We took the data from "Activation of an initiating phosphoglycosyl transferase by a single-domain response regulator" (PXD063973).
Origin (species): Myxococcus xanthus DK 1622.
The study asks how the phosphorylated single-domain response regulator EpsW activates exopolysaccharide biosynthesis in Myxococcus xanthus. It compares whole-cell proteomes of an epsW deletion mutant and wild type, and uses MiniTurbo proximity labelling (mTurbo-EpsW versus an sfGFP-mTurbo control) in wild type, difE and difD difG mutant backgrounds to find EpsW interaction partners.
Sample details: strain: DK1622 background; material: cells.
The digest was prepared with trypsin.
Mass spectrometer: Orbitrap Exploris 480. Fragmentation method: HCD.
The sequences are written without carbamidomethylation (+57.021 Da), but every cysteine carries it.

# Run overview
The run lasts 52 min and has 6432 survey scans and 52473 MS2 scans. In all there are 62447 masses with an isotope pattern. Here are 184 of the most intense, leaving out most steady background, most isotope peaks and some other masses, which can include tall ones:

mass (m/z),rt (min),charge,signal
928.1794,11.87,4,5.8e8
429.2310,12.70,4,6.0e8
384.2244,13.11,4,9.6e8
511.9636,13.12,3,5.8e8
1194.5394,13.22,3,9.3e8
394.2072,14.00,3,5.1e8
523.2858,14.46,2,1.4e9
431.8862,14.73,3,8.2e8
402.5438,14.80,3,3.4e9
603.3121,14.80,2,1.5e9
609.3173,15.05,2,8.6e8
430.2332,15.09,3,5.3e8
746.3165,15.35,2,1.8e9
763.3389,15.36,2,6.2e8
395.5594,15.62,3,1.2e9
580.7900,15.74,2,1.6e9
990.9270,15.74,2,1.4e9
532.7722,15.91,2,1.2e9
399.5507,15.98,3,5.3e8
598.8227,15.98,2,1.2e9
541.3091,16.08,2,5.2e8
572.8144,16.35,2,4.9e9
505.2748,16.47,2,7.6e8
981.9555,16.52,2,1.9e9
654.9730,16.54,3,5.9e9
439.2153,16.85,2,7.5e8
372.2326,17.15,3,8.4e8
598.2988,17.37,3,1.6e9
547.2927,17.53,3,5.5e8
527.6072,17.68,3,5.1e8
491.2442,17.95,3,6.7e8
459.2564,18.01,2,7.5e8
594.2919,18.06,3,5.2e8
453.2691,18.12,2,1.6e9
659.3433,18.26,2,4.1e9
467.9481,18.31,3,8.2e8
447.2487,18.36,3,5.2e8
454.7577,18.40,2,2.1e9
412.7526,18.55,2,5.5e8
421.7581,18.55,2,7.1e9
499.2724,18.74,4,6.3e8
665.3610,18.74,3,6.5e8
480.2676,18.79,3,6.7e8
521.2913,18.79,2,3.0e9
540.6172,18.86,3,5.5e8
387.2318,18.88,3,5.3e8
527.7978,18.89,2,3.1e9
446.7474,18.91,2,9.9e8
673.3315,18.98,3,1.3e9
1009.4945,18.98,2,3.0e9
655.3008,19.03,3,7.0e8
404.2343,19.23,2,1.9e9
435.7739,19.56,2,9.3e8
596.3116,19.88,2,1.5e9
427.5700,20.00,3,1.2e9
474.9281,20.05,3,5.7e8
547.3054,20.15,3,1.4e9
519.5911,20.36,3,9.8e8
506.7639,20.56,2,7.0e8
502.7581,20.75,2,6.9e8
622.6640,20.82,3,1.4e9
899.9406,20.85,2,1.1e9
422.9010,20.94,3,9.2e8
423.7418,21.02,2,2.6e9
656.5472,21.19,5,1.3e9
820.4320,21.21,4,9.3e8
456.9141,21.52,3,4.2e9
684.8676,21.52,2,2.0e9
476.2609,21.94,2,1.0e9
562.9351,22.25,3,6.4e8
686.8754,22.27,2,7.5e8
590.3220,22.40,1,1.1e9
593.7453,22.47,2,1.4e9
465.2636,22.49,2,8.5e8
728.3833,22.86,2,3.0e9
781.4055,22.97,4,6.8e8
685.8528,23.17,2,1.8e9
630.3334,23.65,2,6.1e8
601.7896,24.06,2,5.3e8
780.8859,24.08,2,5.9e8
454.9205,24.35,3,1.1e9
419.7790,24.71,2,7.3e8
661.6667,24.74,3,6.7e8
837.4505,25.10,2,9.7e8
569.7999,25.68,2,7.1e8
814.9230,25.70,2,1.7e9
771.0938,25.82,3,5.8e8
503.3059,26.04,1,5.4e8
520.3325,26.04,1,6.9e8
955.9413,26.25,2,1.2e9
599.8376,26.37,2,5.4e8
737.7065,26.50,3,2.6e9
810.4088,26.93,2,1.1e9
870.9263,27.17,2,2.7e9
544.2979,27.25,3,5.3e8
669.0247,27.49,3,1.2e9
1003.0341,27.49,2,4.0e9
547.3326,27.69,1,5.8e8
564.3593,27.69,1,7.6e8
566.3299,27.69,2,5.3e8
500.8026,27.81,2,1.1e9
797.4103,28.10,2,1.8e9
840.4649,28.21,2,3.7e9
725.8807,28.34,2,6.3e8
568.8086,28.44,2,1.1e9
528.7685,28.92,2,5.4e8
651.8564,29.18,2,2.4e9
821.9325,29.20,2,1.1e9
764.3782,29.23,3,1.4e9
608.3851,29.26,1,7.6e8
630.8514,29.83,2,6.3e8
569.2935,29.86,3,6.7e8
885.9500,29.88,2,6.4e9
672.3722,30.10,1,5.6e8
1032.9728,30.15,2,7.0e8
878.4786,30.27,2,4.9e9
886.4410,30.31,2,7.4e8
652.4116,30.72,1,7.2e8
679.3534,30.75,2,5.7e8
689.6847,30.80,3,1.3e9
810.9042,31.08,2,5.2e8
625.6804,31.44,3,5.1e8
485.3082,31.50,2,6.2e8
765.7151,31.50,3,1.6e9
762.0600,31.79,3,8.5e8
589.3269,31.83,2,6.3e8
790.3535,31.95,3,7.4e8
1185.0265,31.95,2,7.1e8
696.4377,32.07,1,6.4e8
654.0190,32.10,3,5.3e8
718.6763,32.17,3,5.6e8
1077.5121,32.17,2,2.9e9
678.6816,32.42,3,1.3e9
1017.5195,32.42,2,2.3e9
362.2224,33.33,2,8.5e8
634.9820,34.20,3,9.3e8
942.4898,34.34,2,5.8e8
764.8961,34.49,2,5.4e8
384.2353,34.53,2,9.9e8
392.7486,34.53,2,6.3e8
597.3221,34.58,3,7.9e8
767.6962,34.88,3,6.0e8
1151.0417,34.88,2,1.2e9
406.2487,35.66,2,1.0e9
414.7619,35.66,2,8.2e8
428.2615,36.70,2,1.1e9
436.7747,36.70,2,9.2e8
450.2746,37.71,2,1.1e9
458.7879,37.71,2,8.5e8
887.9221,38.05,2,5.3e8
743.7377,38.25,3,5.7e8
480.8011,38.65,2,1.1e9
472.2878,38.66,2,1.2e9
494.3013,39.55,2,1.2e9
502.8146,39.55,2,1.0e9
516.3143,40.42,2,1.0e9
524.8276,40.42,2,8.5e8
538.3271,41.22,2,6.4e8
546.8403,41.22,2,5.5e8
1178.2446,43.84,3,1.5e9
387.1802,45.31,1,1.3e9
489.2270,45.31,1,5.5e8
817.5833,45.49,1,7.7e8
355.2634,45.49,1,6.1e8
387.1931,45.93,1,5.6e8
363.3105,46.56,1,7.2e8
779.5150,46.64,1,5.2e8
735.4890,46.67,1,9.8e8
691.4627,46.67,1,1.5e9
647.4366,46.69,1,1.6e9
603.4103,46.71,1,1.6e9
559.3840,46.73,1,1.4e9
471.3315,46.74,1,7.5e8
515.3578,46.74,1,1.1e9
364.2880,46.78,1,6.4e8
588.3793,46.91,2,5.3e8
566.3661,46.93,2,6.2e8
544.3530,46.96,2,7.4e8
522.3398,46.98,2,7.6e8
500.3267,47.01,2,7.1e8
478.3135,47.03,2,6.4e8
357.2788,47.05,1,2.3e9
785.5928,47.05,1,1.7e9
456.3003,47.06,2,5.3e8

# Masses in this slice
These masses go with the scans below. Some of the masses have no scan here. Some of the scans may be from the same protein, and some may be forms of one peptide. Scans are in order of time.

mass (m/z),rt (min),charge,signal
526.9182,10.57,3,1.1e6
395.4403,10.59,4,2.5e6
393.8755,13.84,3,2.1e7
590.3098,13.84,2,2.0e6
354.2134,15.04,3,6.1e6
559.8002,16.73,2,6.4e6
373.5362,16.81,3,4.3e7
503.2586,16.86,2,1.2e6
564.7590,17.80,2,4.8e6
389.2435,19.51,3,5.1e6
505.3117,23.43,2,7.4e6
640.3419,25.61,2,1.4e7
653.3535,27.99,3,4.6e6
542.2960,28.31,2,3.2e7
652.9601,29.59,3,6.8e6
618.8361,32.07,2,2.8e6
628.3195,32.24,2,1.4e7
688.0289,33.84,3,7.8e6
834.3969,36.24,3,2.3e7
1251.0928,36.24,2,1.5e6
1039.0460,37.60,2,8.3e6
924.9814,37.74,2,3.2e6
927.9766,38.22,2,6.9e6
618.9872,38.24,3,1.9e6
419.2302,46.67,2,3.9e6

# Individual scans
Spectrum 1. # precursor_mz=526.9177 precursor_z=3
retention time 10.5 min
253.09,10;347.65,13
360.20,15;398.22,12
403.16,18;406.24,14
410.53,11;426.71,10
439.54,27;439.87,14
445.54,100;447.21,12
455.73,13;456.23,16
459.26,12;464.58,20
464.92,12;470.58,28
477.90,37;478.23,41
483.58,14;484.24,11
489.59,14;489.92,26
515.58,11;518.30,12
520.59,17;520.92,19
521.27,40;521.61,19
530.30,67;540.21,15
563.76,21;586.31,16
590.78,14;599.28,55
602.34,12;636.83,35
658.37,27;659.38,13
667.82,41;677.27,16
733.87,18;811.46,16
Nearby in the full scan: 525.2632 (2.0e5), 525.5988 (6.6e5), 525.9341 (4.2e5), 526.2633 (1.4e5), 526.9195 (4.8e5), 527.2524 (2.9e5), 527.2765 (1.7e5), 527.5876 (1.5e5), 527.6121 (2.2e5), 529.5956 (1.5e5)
Labelled peaks: 360.20 -> y3 | 459.26 -> y4 | 530.30 -> y5 | 658.37 -> y6 | 398.22 -> y7++ | 455.73 -> y8++ | 563.76 -> y10++ | 599.28 -> y11++ | 667.82 -> y12++ | 445.54 -> y12+++ | 477.90 -> y13+++ | 447.21 -> y8-NH3++ | 520.92 -> precursor-H2O+++ | 478.23 -> y13+++ M+1
Proposed peptides: {"FPHATDDHQAVNAR": "confident, 99%"}
Source protein: UDP-N-acetylglucosamine--N-acetylmuramyl-(pentapeptide) pyrophosphoryl-undecaprenol N-acetylglucosamine transferase (murG, Q1D0T0)

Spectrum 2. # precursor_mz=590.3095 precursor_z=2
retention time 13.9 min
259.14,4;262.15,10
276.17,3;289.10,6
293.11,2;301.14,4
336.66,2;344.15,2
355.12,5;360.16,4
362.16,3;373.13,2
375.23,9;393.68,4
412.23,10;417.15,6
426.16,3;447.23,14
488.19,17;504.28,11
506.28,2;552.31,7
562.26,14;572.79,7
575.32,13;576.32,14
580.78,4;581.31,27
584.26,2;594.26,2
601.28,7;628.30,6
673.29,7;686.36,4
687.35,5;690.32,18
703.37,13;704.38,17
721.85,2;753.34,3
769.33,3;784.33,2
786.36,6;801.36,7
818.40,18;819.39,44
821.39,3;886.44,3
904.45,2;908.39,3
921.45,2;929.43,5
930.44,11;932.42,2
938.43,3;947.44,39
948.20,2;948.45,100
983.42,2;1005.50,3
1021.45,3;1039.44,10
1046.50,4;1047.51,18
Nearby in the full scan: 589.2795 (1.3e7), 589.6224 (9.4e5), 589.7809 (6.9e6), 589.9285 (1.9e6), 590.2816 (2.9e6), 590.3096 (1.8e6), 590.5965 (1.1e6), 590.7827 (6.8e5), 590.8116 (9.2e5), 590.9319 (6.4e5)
Labelled peaks: 276.17 -> y2 | 552.31 -> y4 | 412.23 -> y6++ | 628.30 -> b5 | 904.45 -> b7 | 1005.50 -> b8 | 259.14 -> y2-NH3 | 921.45 -> y7-NH3 | 886.44 -> b7-H2O | 581.31 -> precursor-H2O++
Proposed peptides: {"QLDRDYITR": "fairly confident, 90%"}
Source protein: Uncharacterized AAA domain-containing protein ycf46 (MXAN_5695, Q1D0J0)
Another precursor seems to contribute: MVEDQAELSR/2 at m/z 589.28, with 262.15 -> y2 | 360.16 -> b3 | 375.23 -> y3 | 504.28 -> y4 | 703.37 -> y6 | 818.40 -> y7 | 947.44 -> y8

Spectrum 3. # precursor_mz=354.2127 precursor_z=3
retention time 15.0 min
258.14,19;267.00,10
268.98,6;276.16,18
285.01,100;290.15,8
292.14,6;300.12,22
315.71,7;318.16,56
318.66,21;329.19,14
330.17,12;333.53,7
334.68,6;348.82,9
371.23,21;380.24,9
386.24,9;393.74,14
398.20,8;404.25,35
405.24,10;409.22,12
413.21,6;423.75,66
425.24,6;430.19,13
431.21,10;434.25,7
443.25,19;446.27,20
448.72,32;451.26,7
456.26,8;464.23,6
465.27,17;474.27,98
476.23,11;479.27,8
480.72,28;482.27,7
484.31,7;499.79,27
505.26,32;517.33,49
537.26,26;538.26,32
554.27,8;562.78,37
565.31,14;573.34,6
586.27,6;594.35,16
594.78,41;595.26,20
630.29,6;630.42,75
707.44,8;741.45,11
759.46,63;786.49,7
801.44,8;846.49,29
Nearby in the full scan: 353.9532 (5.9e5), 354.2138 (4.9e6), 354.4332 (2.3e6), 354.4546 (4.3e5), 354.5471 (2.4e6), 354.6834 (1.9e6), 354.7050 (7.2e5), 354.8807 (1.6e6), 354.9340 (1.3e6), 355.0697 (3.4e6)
Labelled peaks: 276.16 -> y2 | 404.25 -> y3 | 517.33 -> y4 | 630.42 -> y5 | 315.71 -> y5++ | 759.46 -> y6 | 380.24 -> y6++ | 846.49 -> y7 | 423.75 -> y7++ | 474.27 -> y8++ | 431.21 -> b4 | 258.14 -> y2-H2O | 386.24 -> y3-H2O | 741.45 -> y6-H2O | 371.23 -> y6-H2O++ | 465.27 -> y8-H2O++ | 330.17 -> SEL internal | 484.31 -> ELLK internal
Proposed peptides: {"ITSELLKEK": "confident, 99%"}
Source protein: Uncharacterized AAA domain-containing protein ycf46 (MXAN_5695, Q1D0J0)

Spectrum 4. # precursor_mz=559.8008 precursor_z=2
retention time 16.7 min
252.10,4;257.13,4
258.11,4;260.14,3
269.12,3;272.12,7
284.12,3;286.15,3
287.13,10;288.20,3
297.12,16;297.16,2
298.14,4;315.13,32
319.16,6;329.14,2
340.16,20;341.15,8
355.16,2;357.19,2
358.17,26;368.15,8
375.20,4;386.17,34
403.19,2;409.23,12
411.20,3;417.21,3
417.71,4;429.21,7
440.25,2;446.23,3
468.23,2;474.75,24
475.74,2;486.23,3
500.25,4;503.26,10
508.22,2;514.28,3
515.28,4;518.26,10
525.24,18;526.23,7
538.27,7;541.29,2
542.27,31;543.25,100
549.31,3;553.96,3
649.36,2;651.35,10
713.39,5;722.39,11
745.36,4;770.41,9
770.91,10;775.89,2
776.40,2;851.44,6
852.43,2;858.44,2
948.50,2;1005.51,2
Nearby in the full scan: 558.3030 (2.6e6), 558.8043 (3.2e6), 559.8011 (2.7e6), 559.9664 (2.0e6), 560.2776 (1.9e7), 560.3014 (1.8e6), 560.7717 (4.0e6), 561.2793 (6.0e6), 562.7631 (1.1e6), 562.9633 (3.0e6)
Labelled peaks: 409.23 -> y3 | 538.27 -> y4 | 651.35 -> y5 | 722.39 -> y6 | 851.44 -> y7 | 948.50 -> y8 | 474.75 -> y8++ | 1005.51 -> y9 | 503.26 -> y9++ | 417.21 -> y7-H2O++ | 417.71 -> y7-NH3++
Proposed peptides: {"LGPEALEPHR": "confident, 99%"}
Source protein: Energy-dependent translational throttle protein EttA (mac1, Q1DEU5)

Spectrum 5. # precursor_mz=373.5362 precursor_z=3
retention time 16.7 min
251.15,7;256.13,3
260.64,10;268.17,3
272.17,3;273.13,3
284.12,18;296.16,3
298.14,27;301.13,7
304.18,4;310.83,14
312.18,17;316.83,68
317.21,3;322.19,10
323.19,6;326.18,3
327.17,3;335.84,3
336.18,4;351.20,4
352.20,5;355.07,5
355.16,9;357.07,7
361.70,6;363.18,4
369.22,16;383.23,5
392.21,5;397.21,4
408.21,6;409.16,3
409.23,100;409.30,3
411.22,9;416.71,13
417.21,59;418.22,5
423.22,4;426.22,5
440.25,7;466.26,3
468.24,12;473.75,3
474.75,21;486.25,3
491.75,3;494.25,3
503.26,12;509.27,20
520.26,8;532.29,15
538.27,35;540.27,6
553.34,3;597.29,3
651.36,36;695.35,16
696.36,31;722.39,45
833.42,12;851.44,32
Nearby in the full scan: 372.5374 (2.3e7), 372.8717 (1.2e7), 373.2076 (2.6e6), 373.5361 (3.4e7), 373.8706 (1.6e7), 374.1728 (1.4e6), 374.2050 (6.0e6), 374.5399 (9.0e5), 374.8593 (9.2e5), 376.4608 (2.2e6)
The same neutral mass as scan 4, in a different charge state and at about the same time. Shared peaks include that scan's y3, y4, y5, y6, y7, y8++ and y9++.
Labelled peaks: 312.18 -> y2 | 409.23 -> y3 | 538.27 -> y4 | 651.36 -> y5 | 326.18 -> y5++ | 722.39 -> y6 | 361.70 -> y6++ | 851.44 -> y7 | 426.22 -> y7++ | 474.75 -> y8++ | 316.83 -> y8+++ | 503.26 -> y9++ | 335.84 -> y9+++ | 268.17 -> b3 | 397.21 -> b4 | 468.24 -> b5 | 392.21 -> y3-NH3 | 520.26 -> y4-H2O | 260.64 -> y4-H2O++ | 833.42 -> y7-H2O | 494.25 -> y9-H2O++ | 440.25 -> a5 | 284.12 -> GPE internal | 298.14 -> PEA internal | 355.16 -> GPEA internal | 411.22 -> PEAL internal
Proposed peptides: {"LGPEALEPHR": "confident, 99%"}
Source protein: Energy-dependent translational throttle protein EttA (mac1, Q1DEU5)

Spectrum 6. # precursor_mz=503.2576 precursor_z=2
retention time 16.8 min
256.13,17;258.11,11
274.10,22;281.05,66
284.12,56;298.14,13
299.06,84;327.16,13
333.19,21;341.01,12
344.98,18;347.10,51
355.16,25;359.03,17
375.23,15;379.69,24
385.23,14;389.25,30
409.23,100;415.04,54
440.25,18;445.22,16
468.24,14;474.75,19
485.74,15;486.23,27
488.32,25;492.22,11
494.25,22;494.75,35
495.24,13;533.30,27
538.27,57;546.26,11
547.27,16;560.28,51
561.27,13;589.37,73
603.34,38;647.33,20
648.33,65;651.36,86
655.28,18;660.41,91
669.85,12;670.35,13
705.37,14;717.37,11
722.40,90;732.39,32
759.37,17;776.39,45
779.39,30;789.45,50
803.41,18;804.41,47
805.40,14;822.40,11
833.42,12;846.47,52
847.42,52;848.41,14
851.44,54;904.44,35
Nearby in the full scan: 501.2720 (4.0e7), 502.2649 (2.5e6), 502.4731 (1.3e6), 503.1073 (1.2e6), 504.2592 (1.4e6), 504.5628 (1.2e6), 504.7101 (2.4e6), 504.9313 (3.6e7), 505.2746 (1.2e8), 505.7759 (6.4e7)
Against scan 5, this peptide measures about 113.09 Da lighter. Recurring here: that scan's y3, y4, y5, y6, y7 and y8++. Shifted by that mass: that scan's b4 to 284.12 (b3 here), b5 to 355.16 (b4 here).
Labelled peaks: 409.23 -> y3 | 538.27 -> y4 | 651.36 -> y5 | 722.40 -> y6 | 851.44 -> y7 | 474.75 -> y8++ | 284.12 -> b3 | 355.16 -> b4 | 705.37 -> y6-NH3 | 256.13 -> a3 | 494.25 -> precursor-H2O++ | 494.75 -> precursor-NH3++ | 298.14 -> PEA internal
Proposed peptides: {"GPEALEPHR": "confident, 99%"}
Source protein: Energy-dependent translational throttle protein EttA (mac1, Q1DEU5)

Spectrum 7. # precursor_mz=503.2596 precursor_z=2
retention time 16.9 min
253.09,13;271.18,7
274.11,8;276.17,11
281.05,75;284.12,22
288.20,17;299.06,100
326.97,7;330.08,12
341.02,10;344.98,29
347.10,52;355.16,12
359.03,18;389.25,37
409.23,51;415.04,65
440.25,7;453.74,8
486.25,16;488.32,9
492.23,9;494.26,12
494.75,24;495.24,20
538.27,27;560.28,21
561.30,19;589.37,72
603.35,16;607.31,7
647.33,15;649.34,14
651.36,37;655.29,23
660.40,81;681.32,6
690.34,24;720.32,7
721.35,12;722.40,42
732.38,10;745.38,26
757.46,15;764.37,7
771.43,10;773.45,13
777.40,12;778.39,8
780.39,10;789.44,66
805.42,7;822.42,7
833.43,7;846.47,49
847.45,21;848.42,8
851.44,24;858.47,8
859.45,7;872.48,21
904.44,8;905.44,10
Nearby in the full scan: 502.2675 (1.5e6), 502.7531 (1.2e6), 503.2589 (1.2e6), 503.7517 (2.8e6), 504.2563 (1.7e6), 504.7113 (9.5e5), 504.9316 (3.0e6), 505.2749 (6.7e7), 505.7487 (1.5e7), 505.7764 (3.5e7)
The same precursor as scan 6 and at about the same time. Recurring here: scan 6's b3, b4, y3, y4, y5, y6 and y7.
Labelled peaks: 409.23 -> y3 | 538.27 -> y4 | 651.36 -> y5 | 722.40 -> y6 | 851.44 -> y7 | 284.12 -> b3 | 355.16 -> b4 | 833.43 -> y7-H2O | 494.26 -> precursor-H2O++ | 494.75 -> precursor-NH3++
Proposed peptides: {"GPEALEPHR": "confident, 99%"}
Source protein: Energy-dependent translational throttle protein EttA (mac1, Q1DEU5)

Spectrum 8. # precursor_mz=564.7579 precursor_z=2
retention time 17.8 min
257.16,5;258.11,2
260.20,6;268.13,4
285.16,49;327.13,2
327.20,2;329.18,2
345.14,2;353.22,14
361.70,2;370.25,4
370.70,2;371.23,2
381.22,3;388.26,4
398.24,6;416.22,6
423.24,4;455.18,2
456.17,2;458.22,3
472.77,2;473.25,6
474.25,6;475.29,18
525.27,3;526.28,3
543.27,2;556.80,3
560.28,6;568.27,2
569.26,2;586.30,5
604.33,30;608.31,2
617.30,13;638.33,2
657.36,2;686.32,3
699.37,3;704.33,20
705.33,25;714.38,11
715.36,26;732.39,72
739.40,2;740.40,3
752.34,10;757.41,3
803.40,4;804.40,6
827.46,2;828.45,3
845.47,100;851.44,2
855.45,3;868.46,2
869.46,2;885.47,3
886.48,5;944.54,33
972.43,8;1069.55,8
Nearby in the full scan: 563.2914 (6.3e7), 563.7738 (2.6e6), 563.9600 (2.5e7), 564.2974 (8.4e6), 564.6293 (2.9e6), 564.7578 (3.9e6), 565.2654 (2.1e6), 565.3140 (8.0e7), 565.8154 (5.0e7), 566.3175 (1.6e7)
Labelled peaks: none made
Proposed peptides: unknown
A peptide near this m/z would explain some peaks: ANVLQESQLK/2 at m/z 565.31, with 260.20 -> y2 | 285.16 -> b3 | 398.24 -> b4 | 475.29 -> y4 | 604.33 -> y5 | 732.39 -> y6 | 845.47 -> y7 | 944.54 -> y8

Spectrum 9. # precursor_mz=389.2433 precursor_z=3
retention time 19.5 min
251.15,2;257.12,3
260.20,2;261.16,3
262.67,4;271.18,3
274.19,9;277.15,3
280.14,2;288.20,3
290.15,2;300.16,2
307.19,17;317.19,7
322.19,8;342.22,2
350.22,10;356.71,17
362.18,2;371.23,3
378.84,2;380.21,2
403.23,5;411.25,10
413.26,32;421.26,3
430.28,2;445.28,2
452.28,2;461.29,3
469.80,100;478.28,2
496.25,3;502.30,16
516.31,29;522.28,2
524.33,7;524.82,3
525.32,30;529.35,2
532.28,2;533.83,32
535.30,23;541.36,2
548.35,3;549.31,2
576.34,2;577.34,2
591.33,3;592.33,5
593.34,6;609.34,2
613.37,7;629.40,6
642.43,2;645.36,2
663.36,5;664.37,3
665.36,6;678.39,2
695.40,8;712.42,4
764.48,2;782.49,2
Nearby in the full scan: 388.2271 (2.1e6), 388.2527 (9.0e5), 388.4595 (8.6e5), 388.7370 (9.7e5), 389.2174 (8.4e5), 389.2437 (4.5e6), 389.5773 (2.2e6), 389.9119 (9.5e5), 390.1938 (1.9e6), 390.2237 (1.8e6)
Labelled peaks: 541.36 -> y4 | 271.18 -> y4++ | 712.42 -> y6 | 356.71 -> y6++ | 413.26 -> y7++ | 469.80 -> y8++ | 533.83 -> y9++ | 524.33 -> y4-NH3 | 262.67 -> y4-NH3++ | 695.40 -> y6-NH3 | 461.29 -> y8-NH3++ | 525.32 -> y9-NH3++
Proposed peptides: {"VQLIGNPIRR": "confident, 99%"}
Source protein: UDP-N-acetylglucosamine--N-acetylmuramyl-(pentapeptide) pyrophosphoryl-undecaprenol N-acetylglucosamine transferase (murG, Q1D0T0)

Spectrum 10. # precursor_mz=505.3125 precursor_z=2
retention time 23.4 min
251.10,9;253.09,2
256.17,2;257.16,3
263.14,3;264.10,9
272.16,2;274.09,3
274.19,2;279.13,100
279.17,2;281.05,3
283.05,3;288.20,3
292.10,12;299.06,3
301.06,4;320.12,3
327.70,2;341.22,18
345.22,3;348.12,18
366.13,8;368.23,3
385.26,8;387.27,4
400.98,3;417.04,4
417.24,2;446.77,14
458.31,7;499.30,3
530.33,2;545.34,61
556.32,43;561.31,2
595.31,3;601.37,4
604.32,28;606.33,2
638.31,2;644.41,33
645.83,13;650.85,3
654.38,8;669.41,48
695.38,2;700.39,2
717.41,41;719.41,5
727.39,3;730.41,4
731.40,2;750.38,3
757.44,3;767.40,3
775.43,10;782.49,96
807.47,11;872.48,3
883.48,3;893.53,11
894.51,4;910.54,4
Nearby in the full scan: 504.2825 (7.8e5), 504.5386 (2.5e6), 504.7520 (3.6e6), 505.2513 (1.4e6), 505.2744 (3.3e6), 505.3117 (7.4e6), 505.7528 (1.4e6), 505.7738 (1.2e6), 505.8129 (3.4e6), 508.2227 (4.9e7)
Labelled peaks: 288.20 -> y2 | 385.26 -> y3 | 499.30 -> y4 | 556.32 -> y5 | 669.41 -> y6 | 782.49 -> y7 | 341.22 -> b3 | 368.23 -> y3-NH3 | 893.53 -> y8-NH3
Proposed peptides: {"VQLIGNPIR": "confident, 99%"}
Source protein: UDP-N-acetylglucosamine--N-acetylmuramyl-(pentapeptide) pyrophosphoryl-undecaprenol N-acetylglucosamine transferase (murG, Q1D0T0)
Another precursor seems to contribute: DSYVSALVR/2 at m/z 505.27, with 274.19 -> y2 | 366.13 -> b3 | 387.27 -> y3 | 458.31 -> y4 | 545.34 -> y5 | 644.41 -> y6 | 807.47 -> y7

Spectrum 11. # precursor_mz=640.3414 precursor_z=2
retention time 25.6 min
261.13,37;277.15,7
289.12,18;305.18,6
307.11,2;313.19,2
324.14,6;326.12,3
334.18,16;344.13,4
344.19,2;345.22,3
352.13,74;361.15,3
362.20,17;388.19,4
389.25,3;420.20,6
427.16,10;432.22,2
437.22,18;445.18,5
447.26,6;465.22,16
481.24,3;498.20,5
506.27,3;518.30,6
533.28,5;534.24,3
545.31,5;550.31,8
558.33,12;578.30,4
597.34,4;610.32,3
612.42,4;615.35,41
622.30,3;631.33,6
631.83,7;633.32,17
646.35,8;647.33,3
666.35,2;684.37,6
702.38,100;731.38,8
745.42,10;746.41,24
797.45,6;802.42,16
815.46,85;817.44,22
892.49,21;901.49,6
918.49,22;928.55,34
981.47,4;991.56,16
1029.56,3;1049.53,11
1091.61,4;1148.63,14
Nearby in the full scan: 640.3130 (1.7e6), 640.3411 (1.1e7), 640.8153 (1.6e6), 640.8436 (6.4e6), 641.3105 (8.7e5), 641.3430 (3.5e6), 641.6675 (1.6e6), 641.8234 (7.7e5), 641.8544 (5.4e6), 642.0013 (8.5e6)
Labelled peaks: 305.18 -> y3 | 362.20 -> y4 | 558.33 -> y6 | 615.35 -> y7 | 702.38 -> y8 | 815.46 -> y9 | 928.55 -> y10 | 1091.61 -> y11 | 1148.63 -> y12 | 352.13 -> b3 | 465.22 -> b4 | 578.30 -> b5 | 344.19 -> y4-H2O | 597.34 -> y7-H2O | 684.37 -> y8-H2O | 797.45 -> y9-H2O | 324.14 -> a3 | 437.22 -> a4 | 550.31 -> a5 | 631.83 -> precursor-NH3++ | 277.15 -> YL internal | 334.18 -> GYL internal | 447.26 -> GYLL internal
Proposed peptides: {"MGYLLSGPVGTGK": "confident, 99%"}
Source protein: Uncharacterized AAA domain-containing protein ycf46 (MXAN_5695, Q1D0J0)

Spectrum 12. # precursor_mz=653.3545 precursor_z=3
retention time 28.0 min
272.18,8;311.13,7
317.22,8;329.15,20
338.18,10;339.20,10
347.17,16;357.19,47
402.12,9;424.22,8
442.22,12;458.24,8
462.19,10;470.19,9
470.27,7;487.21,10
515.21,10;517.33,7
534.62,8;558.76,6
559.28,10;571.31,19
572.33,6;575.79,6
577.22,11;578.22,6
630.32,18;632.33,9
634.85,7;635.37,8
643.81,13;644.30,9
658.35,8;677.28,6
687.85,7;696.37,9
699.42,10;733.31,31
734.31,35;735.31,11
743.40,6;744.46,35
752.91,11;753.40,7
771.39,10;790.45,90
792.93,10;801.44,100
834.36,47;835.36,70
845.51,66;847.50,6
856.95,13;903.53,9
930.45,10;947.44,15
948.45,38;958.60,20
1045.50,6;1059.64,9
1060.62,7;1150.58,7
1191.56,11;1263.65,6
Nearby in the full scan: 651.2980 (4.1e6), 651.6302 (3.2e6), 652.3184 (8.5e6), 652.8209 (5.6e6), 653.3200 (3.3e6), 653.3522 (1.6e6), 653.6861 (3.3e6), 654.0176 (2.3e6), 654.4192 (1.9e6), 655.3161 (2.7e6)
Labelled peaks: 1150.58 -> y11 | 575.79 -> y11++ | 1263.65 -> y12 | 632.33 -> y12++ | 696.37 -> y13++ | 752.91 -> y14++ | 801.44 -> y15++ | 534.62 -> y15+++ | 687.85 -> y13-NH3++ | 792.93 -> y15-NH3++ | 856.95 -> y16-NH3++ | 790.45 -> b7-H2O
Proposed peptides: {"DLQPLQLEEGGRGFGTLK": "fairly confident, 90%"}
Source protein: Uncharacterized AAA domain-containing protein ycf46 (MXAN_5695, Q1D0J0)

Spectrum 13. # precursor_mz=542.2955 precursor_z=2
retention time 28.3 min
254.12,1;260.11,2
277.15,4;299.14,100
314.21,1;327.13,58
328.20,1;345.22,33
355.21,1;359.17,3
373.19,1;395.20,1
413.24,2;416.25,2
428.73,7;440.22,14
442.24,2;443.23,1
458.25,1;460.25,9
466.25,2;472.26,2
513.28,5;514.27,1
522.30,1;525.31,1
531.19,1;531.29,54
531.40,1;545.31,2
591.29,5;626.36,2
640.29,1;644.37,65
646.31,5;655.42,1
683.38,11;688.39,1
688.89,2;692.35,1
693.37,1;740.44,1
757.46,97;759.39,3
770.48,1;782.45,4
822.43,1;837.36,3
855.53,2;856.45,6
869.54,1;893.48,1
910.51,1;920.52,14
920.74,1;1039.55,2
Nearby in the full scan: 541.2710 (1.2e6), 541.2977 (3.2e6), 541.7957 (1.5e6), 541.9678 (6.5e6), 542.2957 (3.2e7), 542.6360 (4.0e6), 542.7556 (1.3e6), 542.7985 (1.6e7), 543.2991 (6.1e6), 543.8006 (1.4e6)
Labelled peaks: none made
Proposed peptides: unidentified

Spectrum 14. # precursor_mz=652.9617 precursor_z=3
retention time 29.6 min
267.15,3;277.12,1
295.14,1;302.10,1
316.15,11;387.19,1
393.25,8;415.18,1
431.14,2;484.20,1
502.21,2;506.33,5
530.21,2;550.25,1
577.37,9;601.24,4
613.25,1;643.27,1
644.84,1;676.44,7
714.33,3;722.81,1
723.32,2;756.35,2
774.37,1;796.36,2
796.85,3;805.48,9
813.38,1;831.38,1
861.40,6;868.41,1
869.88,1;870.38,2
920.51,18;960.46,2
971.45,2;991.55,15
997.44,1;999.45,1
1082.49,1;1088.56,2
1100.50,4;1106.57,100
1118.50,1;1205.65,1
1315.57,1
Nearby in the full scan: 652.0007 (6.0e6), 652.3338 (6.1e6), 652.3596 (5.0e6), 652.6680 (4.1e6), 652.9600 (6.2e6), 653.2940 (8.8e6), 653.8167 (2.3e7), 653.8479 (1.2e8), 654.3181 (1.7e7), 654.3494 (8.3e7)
Labelled peaks: 868.41 -> y7 | 997.44 -> y8 | 1315.57 -> y11 | 722.81 -> y12++ | 796.36 -> y13++ | 869.88 -> y14++ | 723.32 -> y12++ M+1 | 870.38 -> y14++ M+1
Proposed peptides: {"AFFFEGNFEDYEADKK": "fairly confident, 90%"}
Source protein: Energy-dependent translational throttle protein EttA (mac1, Q1DEU5)

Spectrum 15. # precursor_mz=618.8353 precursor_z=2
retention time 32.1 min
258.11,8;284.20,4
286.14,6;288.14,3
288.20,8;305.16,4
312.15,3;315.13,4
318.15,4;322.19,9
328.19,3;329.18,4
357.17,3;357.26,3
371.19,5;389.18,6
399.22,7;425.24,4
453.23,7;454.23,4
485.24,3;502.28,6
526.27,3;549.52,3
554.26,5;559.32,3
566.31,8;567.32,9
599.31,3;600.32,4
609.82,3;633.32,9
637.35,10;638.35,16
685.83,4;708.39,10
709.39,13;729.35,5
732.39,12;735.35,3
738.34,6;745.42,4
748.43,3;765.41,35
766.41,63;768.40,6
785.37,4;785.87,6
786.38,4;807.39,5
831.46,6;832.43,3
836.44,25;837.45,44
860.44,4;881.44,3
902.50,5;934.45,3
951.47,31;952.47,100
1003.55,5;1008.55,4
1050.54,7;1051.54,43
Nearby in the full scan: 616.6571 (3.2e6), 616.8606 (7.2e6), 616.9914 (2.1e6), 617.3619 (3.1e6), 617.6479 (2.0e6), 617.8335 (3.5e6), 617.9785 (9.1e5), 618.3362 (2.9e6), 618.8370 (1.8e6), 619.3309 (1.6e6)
Labelled peaks: 322.19 -> y2 | 453.23 -> y3 | 566.31 -> y4 | 637.35 -> y5 | 708.39 -> y6 | 765.41 -> y7 | 836.44 -> y8 | 951.47 -> y9 | 1050.54 -> y10 | 284.20 -> b3 | 399.22 -> b4 | 305.16 -> y2-NH3 | 934.45 -> y9-NH3 | 286.14 -> VDA internal | 315.13 -> DAGA internal | 328.19 -> LVD internal | 567.32 -> y4 M+1 | 709.39 -> y6 M+1 | 766.41 -> y7 M+1 | 837.45 -> y8 M+1 | 952.47 -> y9 M+1
Proposed peptides: {"ALVDAGAALMFR as its M+2 isotope": "confident, 99%"}
Source protein: UDP-N-acetylglucosamine--N-acetylmuramyl-(pentapeptide) pyrophosphoryl-undecaprenol N-acetylglucosamine transferase (murG, Q1D0T0)

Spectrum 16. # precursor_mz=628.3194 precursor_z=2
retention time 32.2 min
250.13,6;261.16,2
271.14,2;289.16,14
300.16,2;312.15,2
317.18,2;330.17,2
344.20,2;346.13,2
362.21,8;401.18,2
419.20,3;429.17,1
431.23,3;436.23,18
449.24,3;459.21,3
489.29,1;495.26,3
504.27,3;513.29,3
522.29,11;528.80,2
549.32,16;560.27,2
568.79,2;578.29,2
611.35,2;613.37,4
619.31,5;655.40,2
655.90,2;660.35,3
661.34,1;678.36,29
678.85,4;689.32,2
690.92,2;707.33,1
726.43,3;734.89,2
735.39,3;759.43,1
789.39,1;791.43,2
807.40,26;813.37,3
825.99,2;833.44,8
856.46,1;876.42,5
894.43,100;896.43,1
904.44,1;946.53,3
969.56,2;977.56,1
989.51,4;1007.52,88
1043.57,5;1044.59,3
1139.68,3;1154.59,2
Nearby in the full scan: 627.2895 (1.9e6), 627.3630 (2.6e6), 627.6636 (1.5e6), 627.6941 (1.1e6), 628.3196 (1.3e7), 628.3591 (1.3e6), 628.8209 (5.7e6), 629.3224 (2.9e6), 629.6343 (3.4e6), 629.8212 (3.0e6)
Labelled peaks: 289.16 -> y3 | 436.23 -> y4 | 549.32 -> y5 | 678.36 -> y6 | 807.40 -> y7 | 894.43 -> y8 | 1007.52 -> y9 | 504.27 -> y9++ | 1154.59 -> y10 | 362.21 -> b3 | 449.24 -> b4 | 578.29 -> b5 | 707.33 -> b6 | 419.20 -> y4-NH3 | 660.35 -> y6-H2O | 789.39 -> y7-H2O | 876.42 -> y8-H2O | 989.51 -> y9-H2O | 495.26 -> y9-H2O++ | 568.79 -> y10-H2O++ | 344.20 -> b3-H2O | 431.23 -> b4-H2O | 560.27 -> b5-H2O | 689.32 -> b6-H2O | 261.16 -> FL internal | 346.13 -> SEE internal | 459.21 -> LSEE internal
Proposed peptides: {"TFLSEELFGGR": "confident, 99%"}
Source protein: Uncharacterized AAA domain-containing protein ycf46 (MXAN_5695, Q1D0J0)

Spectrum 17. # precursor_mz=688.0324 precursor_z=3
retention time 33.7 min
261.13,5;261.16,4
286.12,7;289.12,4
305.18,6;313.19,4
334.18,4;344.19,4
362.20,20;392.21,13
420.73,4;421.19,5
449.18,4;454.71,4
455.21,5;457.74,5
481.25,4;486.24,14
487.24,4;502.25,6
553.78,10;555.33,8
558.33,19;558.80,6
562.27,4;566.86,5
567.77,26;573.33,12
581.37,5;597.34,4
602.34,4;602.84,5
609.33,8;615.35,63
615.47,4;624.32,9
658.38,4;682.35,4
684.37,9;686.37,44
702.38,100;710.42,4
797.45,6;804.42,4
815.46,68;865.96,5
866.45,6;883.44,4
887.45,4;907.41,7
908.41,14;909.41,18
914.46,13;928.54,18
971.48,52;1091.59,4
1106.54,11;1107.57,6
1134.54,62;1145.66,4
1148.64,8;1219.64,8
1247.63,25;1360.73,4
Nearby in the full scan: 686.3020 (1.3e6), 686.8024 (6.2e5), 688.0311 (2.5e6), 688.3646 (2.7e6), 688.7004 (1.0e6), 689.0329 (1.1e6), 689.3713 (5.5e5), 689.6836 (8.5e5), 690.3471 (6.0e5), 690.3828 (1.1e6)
Against scan 11, the neutral mass is about 782.41 Da heavier. Recurring here: that scan's y3, y4, y6, y7, y8, y9, y10 and y12. Moved by the same mass: that scan's b3 to 1134.54 (b10 here), b4 to 1247.63 (b11 here), b5 to 1360.73 (b12 here).
Labelled peaks: 305.18 -> y3 | 362.20 -> y4 | 558.33 -> y6 | 615.35 -> y7 | 702.38 -> y8 | 815.46 -> y9 | 928.54 -> y10 | 1148.64 -> y12 | 555.33 -> b5 | 686.37 -> b6 | 392.21 -> b7++ | 914.46 -> b8 | 457.74 -> b8++ | 971.48 -> b9 | 486.24 -> b9++ | 1134.54 -> b10 | 567.77 -> b10++ | 1247.63 -> b11 | 624.32 -> b11++ | 1360.73 -> b12 | 344.19 -> y4-H2O | 597.34 -> y7-H2O | 684.37 -> y8-H2O | 797.45 -> y9-H2O | 1106.54 -> a10 | 1219.64 -> a11 | 682.35 -> precursor-NH3+++ | 286.12 -> PMG internal | 334.18 -> GYL internal | 449.18 -> PMGY internal | 562.27 -> PMGYL internal
Proposed peptides: {"GRLEVMPMGYLLSGPVGTGK": "confident, 99%"}
Source protein: Uncharacterized AAA domain-containing protein ycf46 (MXAN_5695, Q1D0J0)

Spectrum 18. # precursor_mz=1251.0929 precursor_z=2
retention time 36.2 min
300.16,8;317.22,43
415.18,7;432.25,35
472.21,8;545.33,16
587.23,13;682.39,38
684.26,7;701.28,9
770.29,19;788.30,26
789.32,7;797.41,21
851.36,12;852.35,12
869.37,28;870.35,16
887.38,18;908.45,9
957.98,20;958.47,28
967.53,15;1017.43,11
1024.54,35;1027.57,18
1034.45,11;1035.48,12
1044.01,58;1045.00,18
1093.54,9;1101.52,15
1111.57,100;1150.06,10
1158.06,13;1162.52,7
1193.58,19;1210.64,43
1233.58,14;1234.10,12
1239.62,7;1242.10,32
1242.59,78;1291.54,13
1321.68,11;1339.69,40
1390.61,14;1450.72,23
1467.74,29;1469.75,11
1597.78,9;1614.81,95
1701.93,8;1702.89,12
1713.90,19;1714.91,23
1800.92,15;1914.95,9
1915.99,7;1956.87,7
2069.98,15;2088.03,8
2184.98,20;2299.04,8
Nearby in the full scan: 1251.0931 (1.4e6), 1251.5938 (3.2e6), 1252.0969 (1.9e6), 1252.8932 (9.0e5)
Labelled peaks: 317.22 -> y3 | 432.25 -> y4 | 545.33 -> y5 | 682.39 -> y6 | 797.41 -> y7 | 967.53 -> y9 | 1024.54 -> y10 | 1111.57 -> y11 | 1210.64 -> y12 | 1339.69 -> y13 | 1467.74 -> y14 | 1614.81 -> y15 | 1713.90 -> y16 | 1800.92 -> y17 | 1914.95 -> y18 | 957.98 -> y18++ | 1044.01 -> y20++ | 1101.52 -> y21++ | 1158.06 -> y22++ | 1193.58 -> y23++ | 300.16 -> b3 | 415.18 -> b4 | 472.21 -> b5 | 587.23 -> b6 | 701.28 -> b7 | 788.30 -> b8 | 887.38 -> b9 | 1034.45 -> b10 | 1162.52 -> b11 | 1291.54 -> b12 | 1390.61 -> b13 | 1956.87 -> b19 | 2069.98 -> b20 | 1035.48 -> b20++ | 2184.98 -> b21 | 1321.68 -> y13-H2O | 1450.72 -> y14-NH3 | 1597.78 -> y15-NH3 | 684.26 -> b7-NH3 | 770.29 -> b8-H2O | 869.37 -> b9-H2O | 870.35 -> b9-NH3 | 1017.43 -> b10-NH3 | 1242.10 -> precursor-H2O++ | 1242.59 -> precursor-NH3++ | 958.47 -> y18++ M+1 | 1714.91 -> y16 M+1
Proposed peptides: {"DALDGDNSVFQEVSGGLDHLDLGK": "confident, 99%"}
Source protein: Energy-dependent translational throttle protein EttA (mac1, Q1DEU5)

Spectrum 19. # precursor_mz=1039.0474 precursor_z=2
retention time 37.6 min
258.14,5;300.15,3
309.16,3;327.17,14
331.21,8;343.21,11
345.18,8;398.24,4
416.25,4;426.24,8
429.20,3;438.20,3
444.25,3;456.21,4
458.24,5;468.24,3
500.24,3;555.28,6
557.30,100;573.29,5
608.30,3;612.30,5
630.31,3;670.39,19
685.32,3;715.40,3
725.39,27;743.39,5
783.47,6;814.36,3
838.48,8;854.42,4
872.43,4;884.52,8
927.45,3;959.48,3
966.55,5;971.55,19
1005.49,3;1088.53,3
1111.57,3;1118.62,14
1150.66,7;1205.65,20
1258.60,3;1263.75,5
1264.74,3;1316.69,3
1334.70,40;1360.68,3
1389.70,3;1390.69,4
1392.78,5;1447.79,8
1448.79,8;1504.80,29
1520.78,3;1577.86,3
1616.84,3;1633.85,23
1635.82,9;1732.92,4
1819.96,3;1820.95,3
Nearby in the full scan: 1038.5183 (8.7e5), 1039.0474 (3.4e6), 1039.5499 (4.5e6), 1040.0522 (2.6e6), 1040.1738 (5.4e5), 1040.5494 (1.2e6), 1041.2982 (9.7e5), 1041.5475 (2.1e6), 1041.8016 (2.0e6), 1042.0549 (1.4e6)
Labelled peaks: 331.21 -> y3 | 557.30 -> y5 | 670.39 -> y6 | 783.47 -> y7 | 884.52 -> y8 | 971.55 -> y9 | 1118.62 -> y10 | 1205.65 -> y11 | 1334.70 -> y12 | 1447.79 -> y13 | 1504.80 -> y14 | 1633.85 -> y15 | 1732.92 -> y16 | 1819.96 -> y17 | 258.14 -> b3 | 345.18 -> b4 | 444.25 -> b5 | 573.29 -> b6 | 630.31 -> b7 | 743.39 -> b8 | 1520.78 -> b15 | 1316.69 -> y12-H2O | 327.17 -> b4-H2O | 426.24 -> b5-H2O | 555.28 -> b6-H2O | 612.30 -> b7-H2O | 854.42 -> b9-H2O | 1088.53 -> b11-H2O | 1389.70 -> b14-H2O | 416.25 -> a5 | 715.40 -> a8 | 1390.69 -> b14-H2O M+1 | 1448.79 -> y13 M+1 | 1820.95 -> y17 M+1
Proposed peptides: {"TGVSVEGIESFSTLIPEGVR": "confident, 99%"}
Source protein: Uncharacterized AAA domain-containing protein ycf46 (MXAN_5695, Q1D0J0)
Another precursor seems to contribute: DIAEANAELLAQLPGIDPAR/2 at m/z 1039.05, with 300.15 -> b3 | 343.21 -> y3 | 429.20 -> b4 | 458.24 -> y4 | 685.32 -> b7 | 725.39 -> y7 | 814.36 -> b8 | 838.48 -> y8 | 927.45 -> b9 | 1111.57 -> b11 | 1150.66 -> y11 | 1263.75 -> y12 | 1392.78 -> y13 | 1577.86 -> y15

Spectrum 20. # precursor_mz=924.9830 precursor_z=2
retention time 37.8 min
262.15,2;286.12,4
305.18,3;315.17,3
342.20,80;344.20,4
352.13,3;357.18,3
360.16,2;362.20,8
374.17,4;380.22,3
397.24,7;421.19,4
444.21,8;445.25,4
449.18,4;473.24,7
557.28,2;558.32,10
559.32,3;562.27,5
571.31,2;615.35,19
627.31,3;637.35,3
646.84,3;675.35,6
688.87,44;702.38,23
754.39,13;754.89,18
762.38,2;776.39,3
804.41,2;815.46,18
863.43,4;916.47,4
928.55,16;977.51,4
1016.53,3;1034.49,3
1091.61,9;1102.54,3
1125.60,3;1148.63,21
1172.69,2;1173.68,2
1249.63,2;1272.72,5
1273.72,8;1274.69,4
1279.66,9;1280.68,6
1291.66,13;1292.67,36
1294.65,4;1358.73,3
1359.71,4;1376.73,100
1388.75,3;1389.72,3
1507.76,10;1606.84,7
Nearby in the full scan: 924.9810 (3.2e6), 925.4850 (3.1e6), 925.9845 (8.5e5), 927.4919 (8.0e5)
Compared with scan 17, this peptide measures about 213.12 Da lighter. The peaks in common include that scan's y3, y4, y6, y7, y8, y9, y10 and y12. Shifted by that mass: that scan's b5 to 342.20 (b3 here), b6 to 473.24 (b4 here).
Labelled peaks: 305.18 -> y3 | 362.20 -> y4 | 558.32 -> y6 | 615.35 -> y7 | 702.38 -> y8 | 815.46 -> y9 | 928.55 -> y10 | 1091.61 -> y11 | 1148.63 -> y12 | 1376.73 -> y14 | 688.87 -> y14++ | 1507.76 -> y15 | 754.39 -> y15++ | 1606.84 -> y16 | 342.20 -> b3 | 473.24 -> b4 | 1291.66 -> b12 | 1358.73 -> y14-H2O | 1359.71 -> y14-NH3 | 445.25 -> a4 | 916.47 -> precursor-NH3++ | 286.12 -> PMG internal | 315.17 -> VGTG internal | 352.13 -> MGY internal | 360.16 -> EVM internal | 449.18 -> PMGY internal | 562.27 -> PMGYL internal | 675.35 -> PMGYLL internal | 754.89 -> y15++ M+1
Proposed peptides: {"LEVMPMGYLLSGPVGTGK": "confident, 99%"}
Source protein: Uncharacterized AAA domain-containing protein ycf46 (MXAN_5695, Q1D0J0)

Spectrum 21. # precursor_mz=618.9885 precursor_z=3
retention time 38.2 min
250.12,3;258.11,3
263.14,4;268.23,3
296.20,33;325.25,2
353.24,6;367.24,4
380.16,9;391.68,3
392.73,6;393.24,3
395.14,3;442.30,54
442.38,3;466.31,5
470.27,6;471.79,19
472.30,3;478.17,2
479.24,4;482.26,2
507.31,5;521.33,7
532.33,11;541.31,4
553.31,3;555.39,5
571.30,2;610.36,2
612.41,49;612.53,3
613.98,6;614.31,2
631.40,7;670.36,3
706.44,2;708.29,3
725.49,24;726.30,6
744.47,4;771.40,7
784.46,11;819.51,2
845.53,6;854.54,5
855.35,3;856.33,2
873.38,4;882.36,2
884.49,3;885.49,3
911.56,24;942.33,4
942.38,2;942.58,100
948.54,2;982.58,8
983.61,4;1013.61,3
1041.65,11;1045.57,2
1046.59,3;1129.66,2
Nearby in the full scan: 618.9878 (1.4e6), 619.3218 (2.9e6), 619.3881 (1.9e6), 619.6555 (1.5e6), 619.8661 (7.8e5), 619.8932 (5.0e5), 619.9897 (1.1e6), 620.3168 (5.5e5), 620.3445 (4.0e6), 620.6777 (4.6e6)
Labelled peaks: 442.30 -> y4 | 555.39 -> y5 | 612.41 -> y6 | 725.49 -> y7 | 854.54 -> y8 | 911.56 -> y9 | 982.58 -> y10 | 1129.66 -> y11 | 380.16 -> b3 | 479.24 -> b4 | 726.30 -> b6 | 708.29 -> b6-H2O | 855.35 -> b7-H2O | 258.11 -> AGE internal | 296.20 -> PVV internal | 367.24 -> GIPV internal | 395.14 -> SCF internal
Proposed peptides: {"TFMVSCFAGEIGIPVVK": "confident, 99%"}
Source protein: Uncharacterized AAA domain-containing protein ycf46 (MXAN_5695, Q1D0J0)

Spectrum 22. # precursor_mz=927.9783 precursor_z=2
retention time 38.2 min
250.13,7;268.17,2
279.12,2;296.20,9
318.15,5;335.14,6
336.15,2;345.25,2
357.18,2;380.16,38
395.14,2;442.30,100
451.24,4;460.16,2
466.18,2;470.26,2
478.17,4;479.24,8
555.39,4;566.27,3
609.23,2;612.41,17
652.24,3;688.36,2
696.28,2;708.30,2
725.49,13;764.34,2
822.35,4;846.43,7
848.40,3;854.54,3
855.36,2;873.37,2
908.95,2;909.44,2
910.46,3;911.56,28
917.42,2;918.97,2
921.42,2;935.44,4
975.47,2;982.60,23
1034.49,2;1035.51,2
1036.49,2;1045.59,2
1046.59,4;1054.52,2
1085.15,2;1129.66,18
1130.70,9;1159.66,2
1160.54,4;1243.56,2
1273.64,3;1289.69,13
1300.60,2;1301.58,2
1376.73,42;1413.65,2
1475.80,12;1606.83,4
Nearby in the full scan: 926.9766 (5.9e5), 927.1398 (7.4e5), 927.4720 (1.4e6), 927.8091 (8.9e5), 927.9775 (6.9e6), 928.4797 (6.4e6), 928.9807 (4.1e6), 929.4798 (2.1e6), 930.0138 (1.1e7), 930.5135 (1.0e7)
The same neutral mass as scan 21, at another charge and at about the same time. The peaks in common include scan 21's y4, y5, y6, y7, y8, y9, y10 and y11.
Labelled peaks: 345.25 -> y3 | 442.30 -> y4 | 555.39 -> y5 | 612.41 -> y6 | 725.49 -> y7 | 854.54 -> y8 | 911.56 -> y9 | 982.60 -> y10 | 1129.66 -> y11 | 1289.69 -> y12 | 1376.73 -> y13 | 1475.80 -> y14 | 1606.83 -> y15 | 380.16 -> b3 | 479.24 -> b4 | 566.27 -> b5 | 873.37 -> b7 | 1413.65 -> b13 | 855.36 -> b7-H2O | 451.24 -> a4 | 918.97 -> precursor-H2O++ | 268.17 -> GIP internal | 279.12 -> FM internal | 296.20 -> PVV internal | 318.15 -> MVS internal | 357.18 -> GEIG internal | 395.14 -> SCF internal | 466.18 -> SCFA internal
Proposed peptides: {"TFMVSCFAGEIGIPVVK": "confident, 99%"}
Source protein: Uncharacterized AAA domain-containing protein ycf46 (MXAN_5695, Q1D0J0)

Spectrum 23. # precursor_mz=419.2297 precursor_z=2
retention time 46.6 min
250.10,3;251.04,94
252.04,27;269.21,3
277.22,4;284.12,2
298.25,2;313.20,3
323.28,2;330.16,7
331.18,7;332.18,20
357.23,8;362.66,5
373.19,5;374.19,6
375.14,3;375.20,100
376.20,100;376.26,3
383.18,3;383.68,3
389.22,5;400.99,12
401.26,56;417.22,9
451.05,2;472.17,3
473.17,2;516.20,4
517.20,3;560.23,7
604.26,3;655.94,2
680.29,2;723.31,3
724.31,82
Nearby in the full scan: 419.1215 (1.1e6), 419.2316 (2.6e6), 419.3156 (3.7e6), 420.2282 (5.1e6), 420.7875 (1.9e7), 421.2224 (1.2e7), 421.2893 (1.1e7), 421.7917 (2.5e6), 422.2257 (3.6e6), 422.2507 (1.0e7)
Labelled peaks: none made
Proposed peptides: unknown

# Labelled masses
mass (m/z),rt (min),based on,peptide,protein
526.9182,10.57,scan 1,FPHATDDHQAVNAR,murG
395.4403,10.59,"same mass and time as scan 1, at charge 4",FPHATDDHQAVNAR,murG
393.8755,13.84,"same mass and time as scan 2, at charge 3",QLDRDYITR,Uncharacterized AAA domain-containing protein ycf46 (Q1D0J0)
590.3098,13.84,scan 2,QLDRDYITR,Uncharacterized AAA domain-containing protein ycf46 (Q1D0J0)
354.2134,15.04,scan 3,ITSELLKEK,Uncharacterized AAA domain-containing protein ycf46 (Q1D0J0)
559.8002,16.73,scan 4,LGPEALEPHR,mac1
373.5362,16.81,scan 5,LGPEALEPHR,mac1
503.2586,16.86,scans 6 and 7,GPEALEPHR,mac1
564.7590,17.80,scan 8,unassigned,-
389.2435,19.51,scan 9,VQLIGNPIRR,murG
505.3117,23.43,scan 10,VQLIGNPIR,murG
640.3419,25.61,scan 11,MGYLLSGPVGTGK,Uncharacterized AAA domain-containing protein ycf46 (Q1D0J0)
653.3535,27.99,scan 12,DLQPLQLEEGGRGFGTLK,Uncharacterized AAA domain-containing protein ycf46 (Q1D0J0)
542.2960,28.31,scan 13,unassigned,-
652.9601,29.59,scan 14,AFFFEGNFEDYEADKK,mac1
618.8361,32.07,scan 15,ALVDAGAALMFR as its M+2 isotope,murG
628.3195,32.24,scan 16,TFLSEELFGGR,Uncharacterized AAA domain-containing protein ycf46 (Q1D0J0)
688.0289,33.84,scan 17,GRLEVMPMGYLLSGPVGTGK,Uncharacterized AAA domain-containing protein ycf46 (Q1D0J0)
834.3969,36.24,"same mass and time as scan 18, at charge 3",DALDGDNSVFQEVSGGLDHLDLGK,mac1
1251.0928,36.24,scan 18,DALDGDNSVFQEVSGGLDHLDLGK,mac1
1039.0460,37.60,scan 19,TGVSVEGIESFSTLIPEGVR,Uncharacterized AAA domain-containing protein ycf46 (Q1D0J0)
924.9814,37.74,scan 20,LEVMPMGYLLSGPVGTGK,Uncharacterized AAA domain-containing protein ycf46 (Q1D0J0)
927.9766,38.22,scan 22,TFMVSCFAGEIGIPVVK,Uncharacterized AAA domain-containing protein ycf46 (Q1D0J0)
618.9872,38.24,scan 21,TFMVSCFAGEIGIPVVK,Uncharacterized AAA domain-containing protein ycf46 (Q1D0J0)
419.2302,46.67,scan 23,unassigned,-

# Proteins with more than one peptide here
- Scans 1, 9, 10 and 15: 4 peptides of UDP-N-acetylglucosamine--N-acetylmuramyl-(pentapeptide) pyrophosphoryl-undecaprenol N-acetylglucosamine transferase (murG, Q1D0T0). These scans cover residues 158-167 and 283-308 of its 383 residues.
- Scans 2, 3, 11, 12, 16, 17, 19, 20, 21 and 22: 9 peptides of Uncharacterized AAA domain-containing protein ycf46 (MXAN_5695, Q1D0J0). These scans cover residues 43-71, 267-275, 320-356, 476-495 and 565-573 of its 585 residues.
- Scans 4, 5, 6, 7, 14 and 18: 4 peptides of Energy-dependent translational throttle protein EttA (mac1, Q1DEU5). These scans cover residues 398-421, 523-538 and 541-550 of its 559 residues.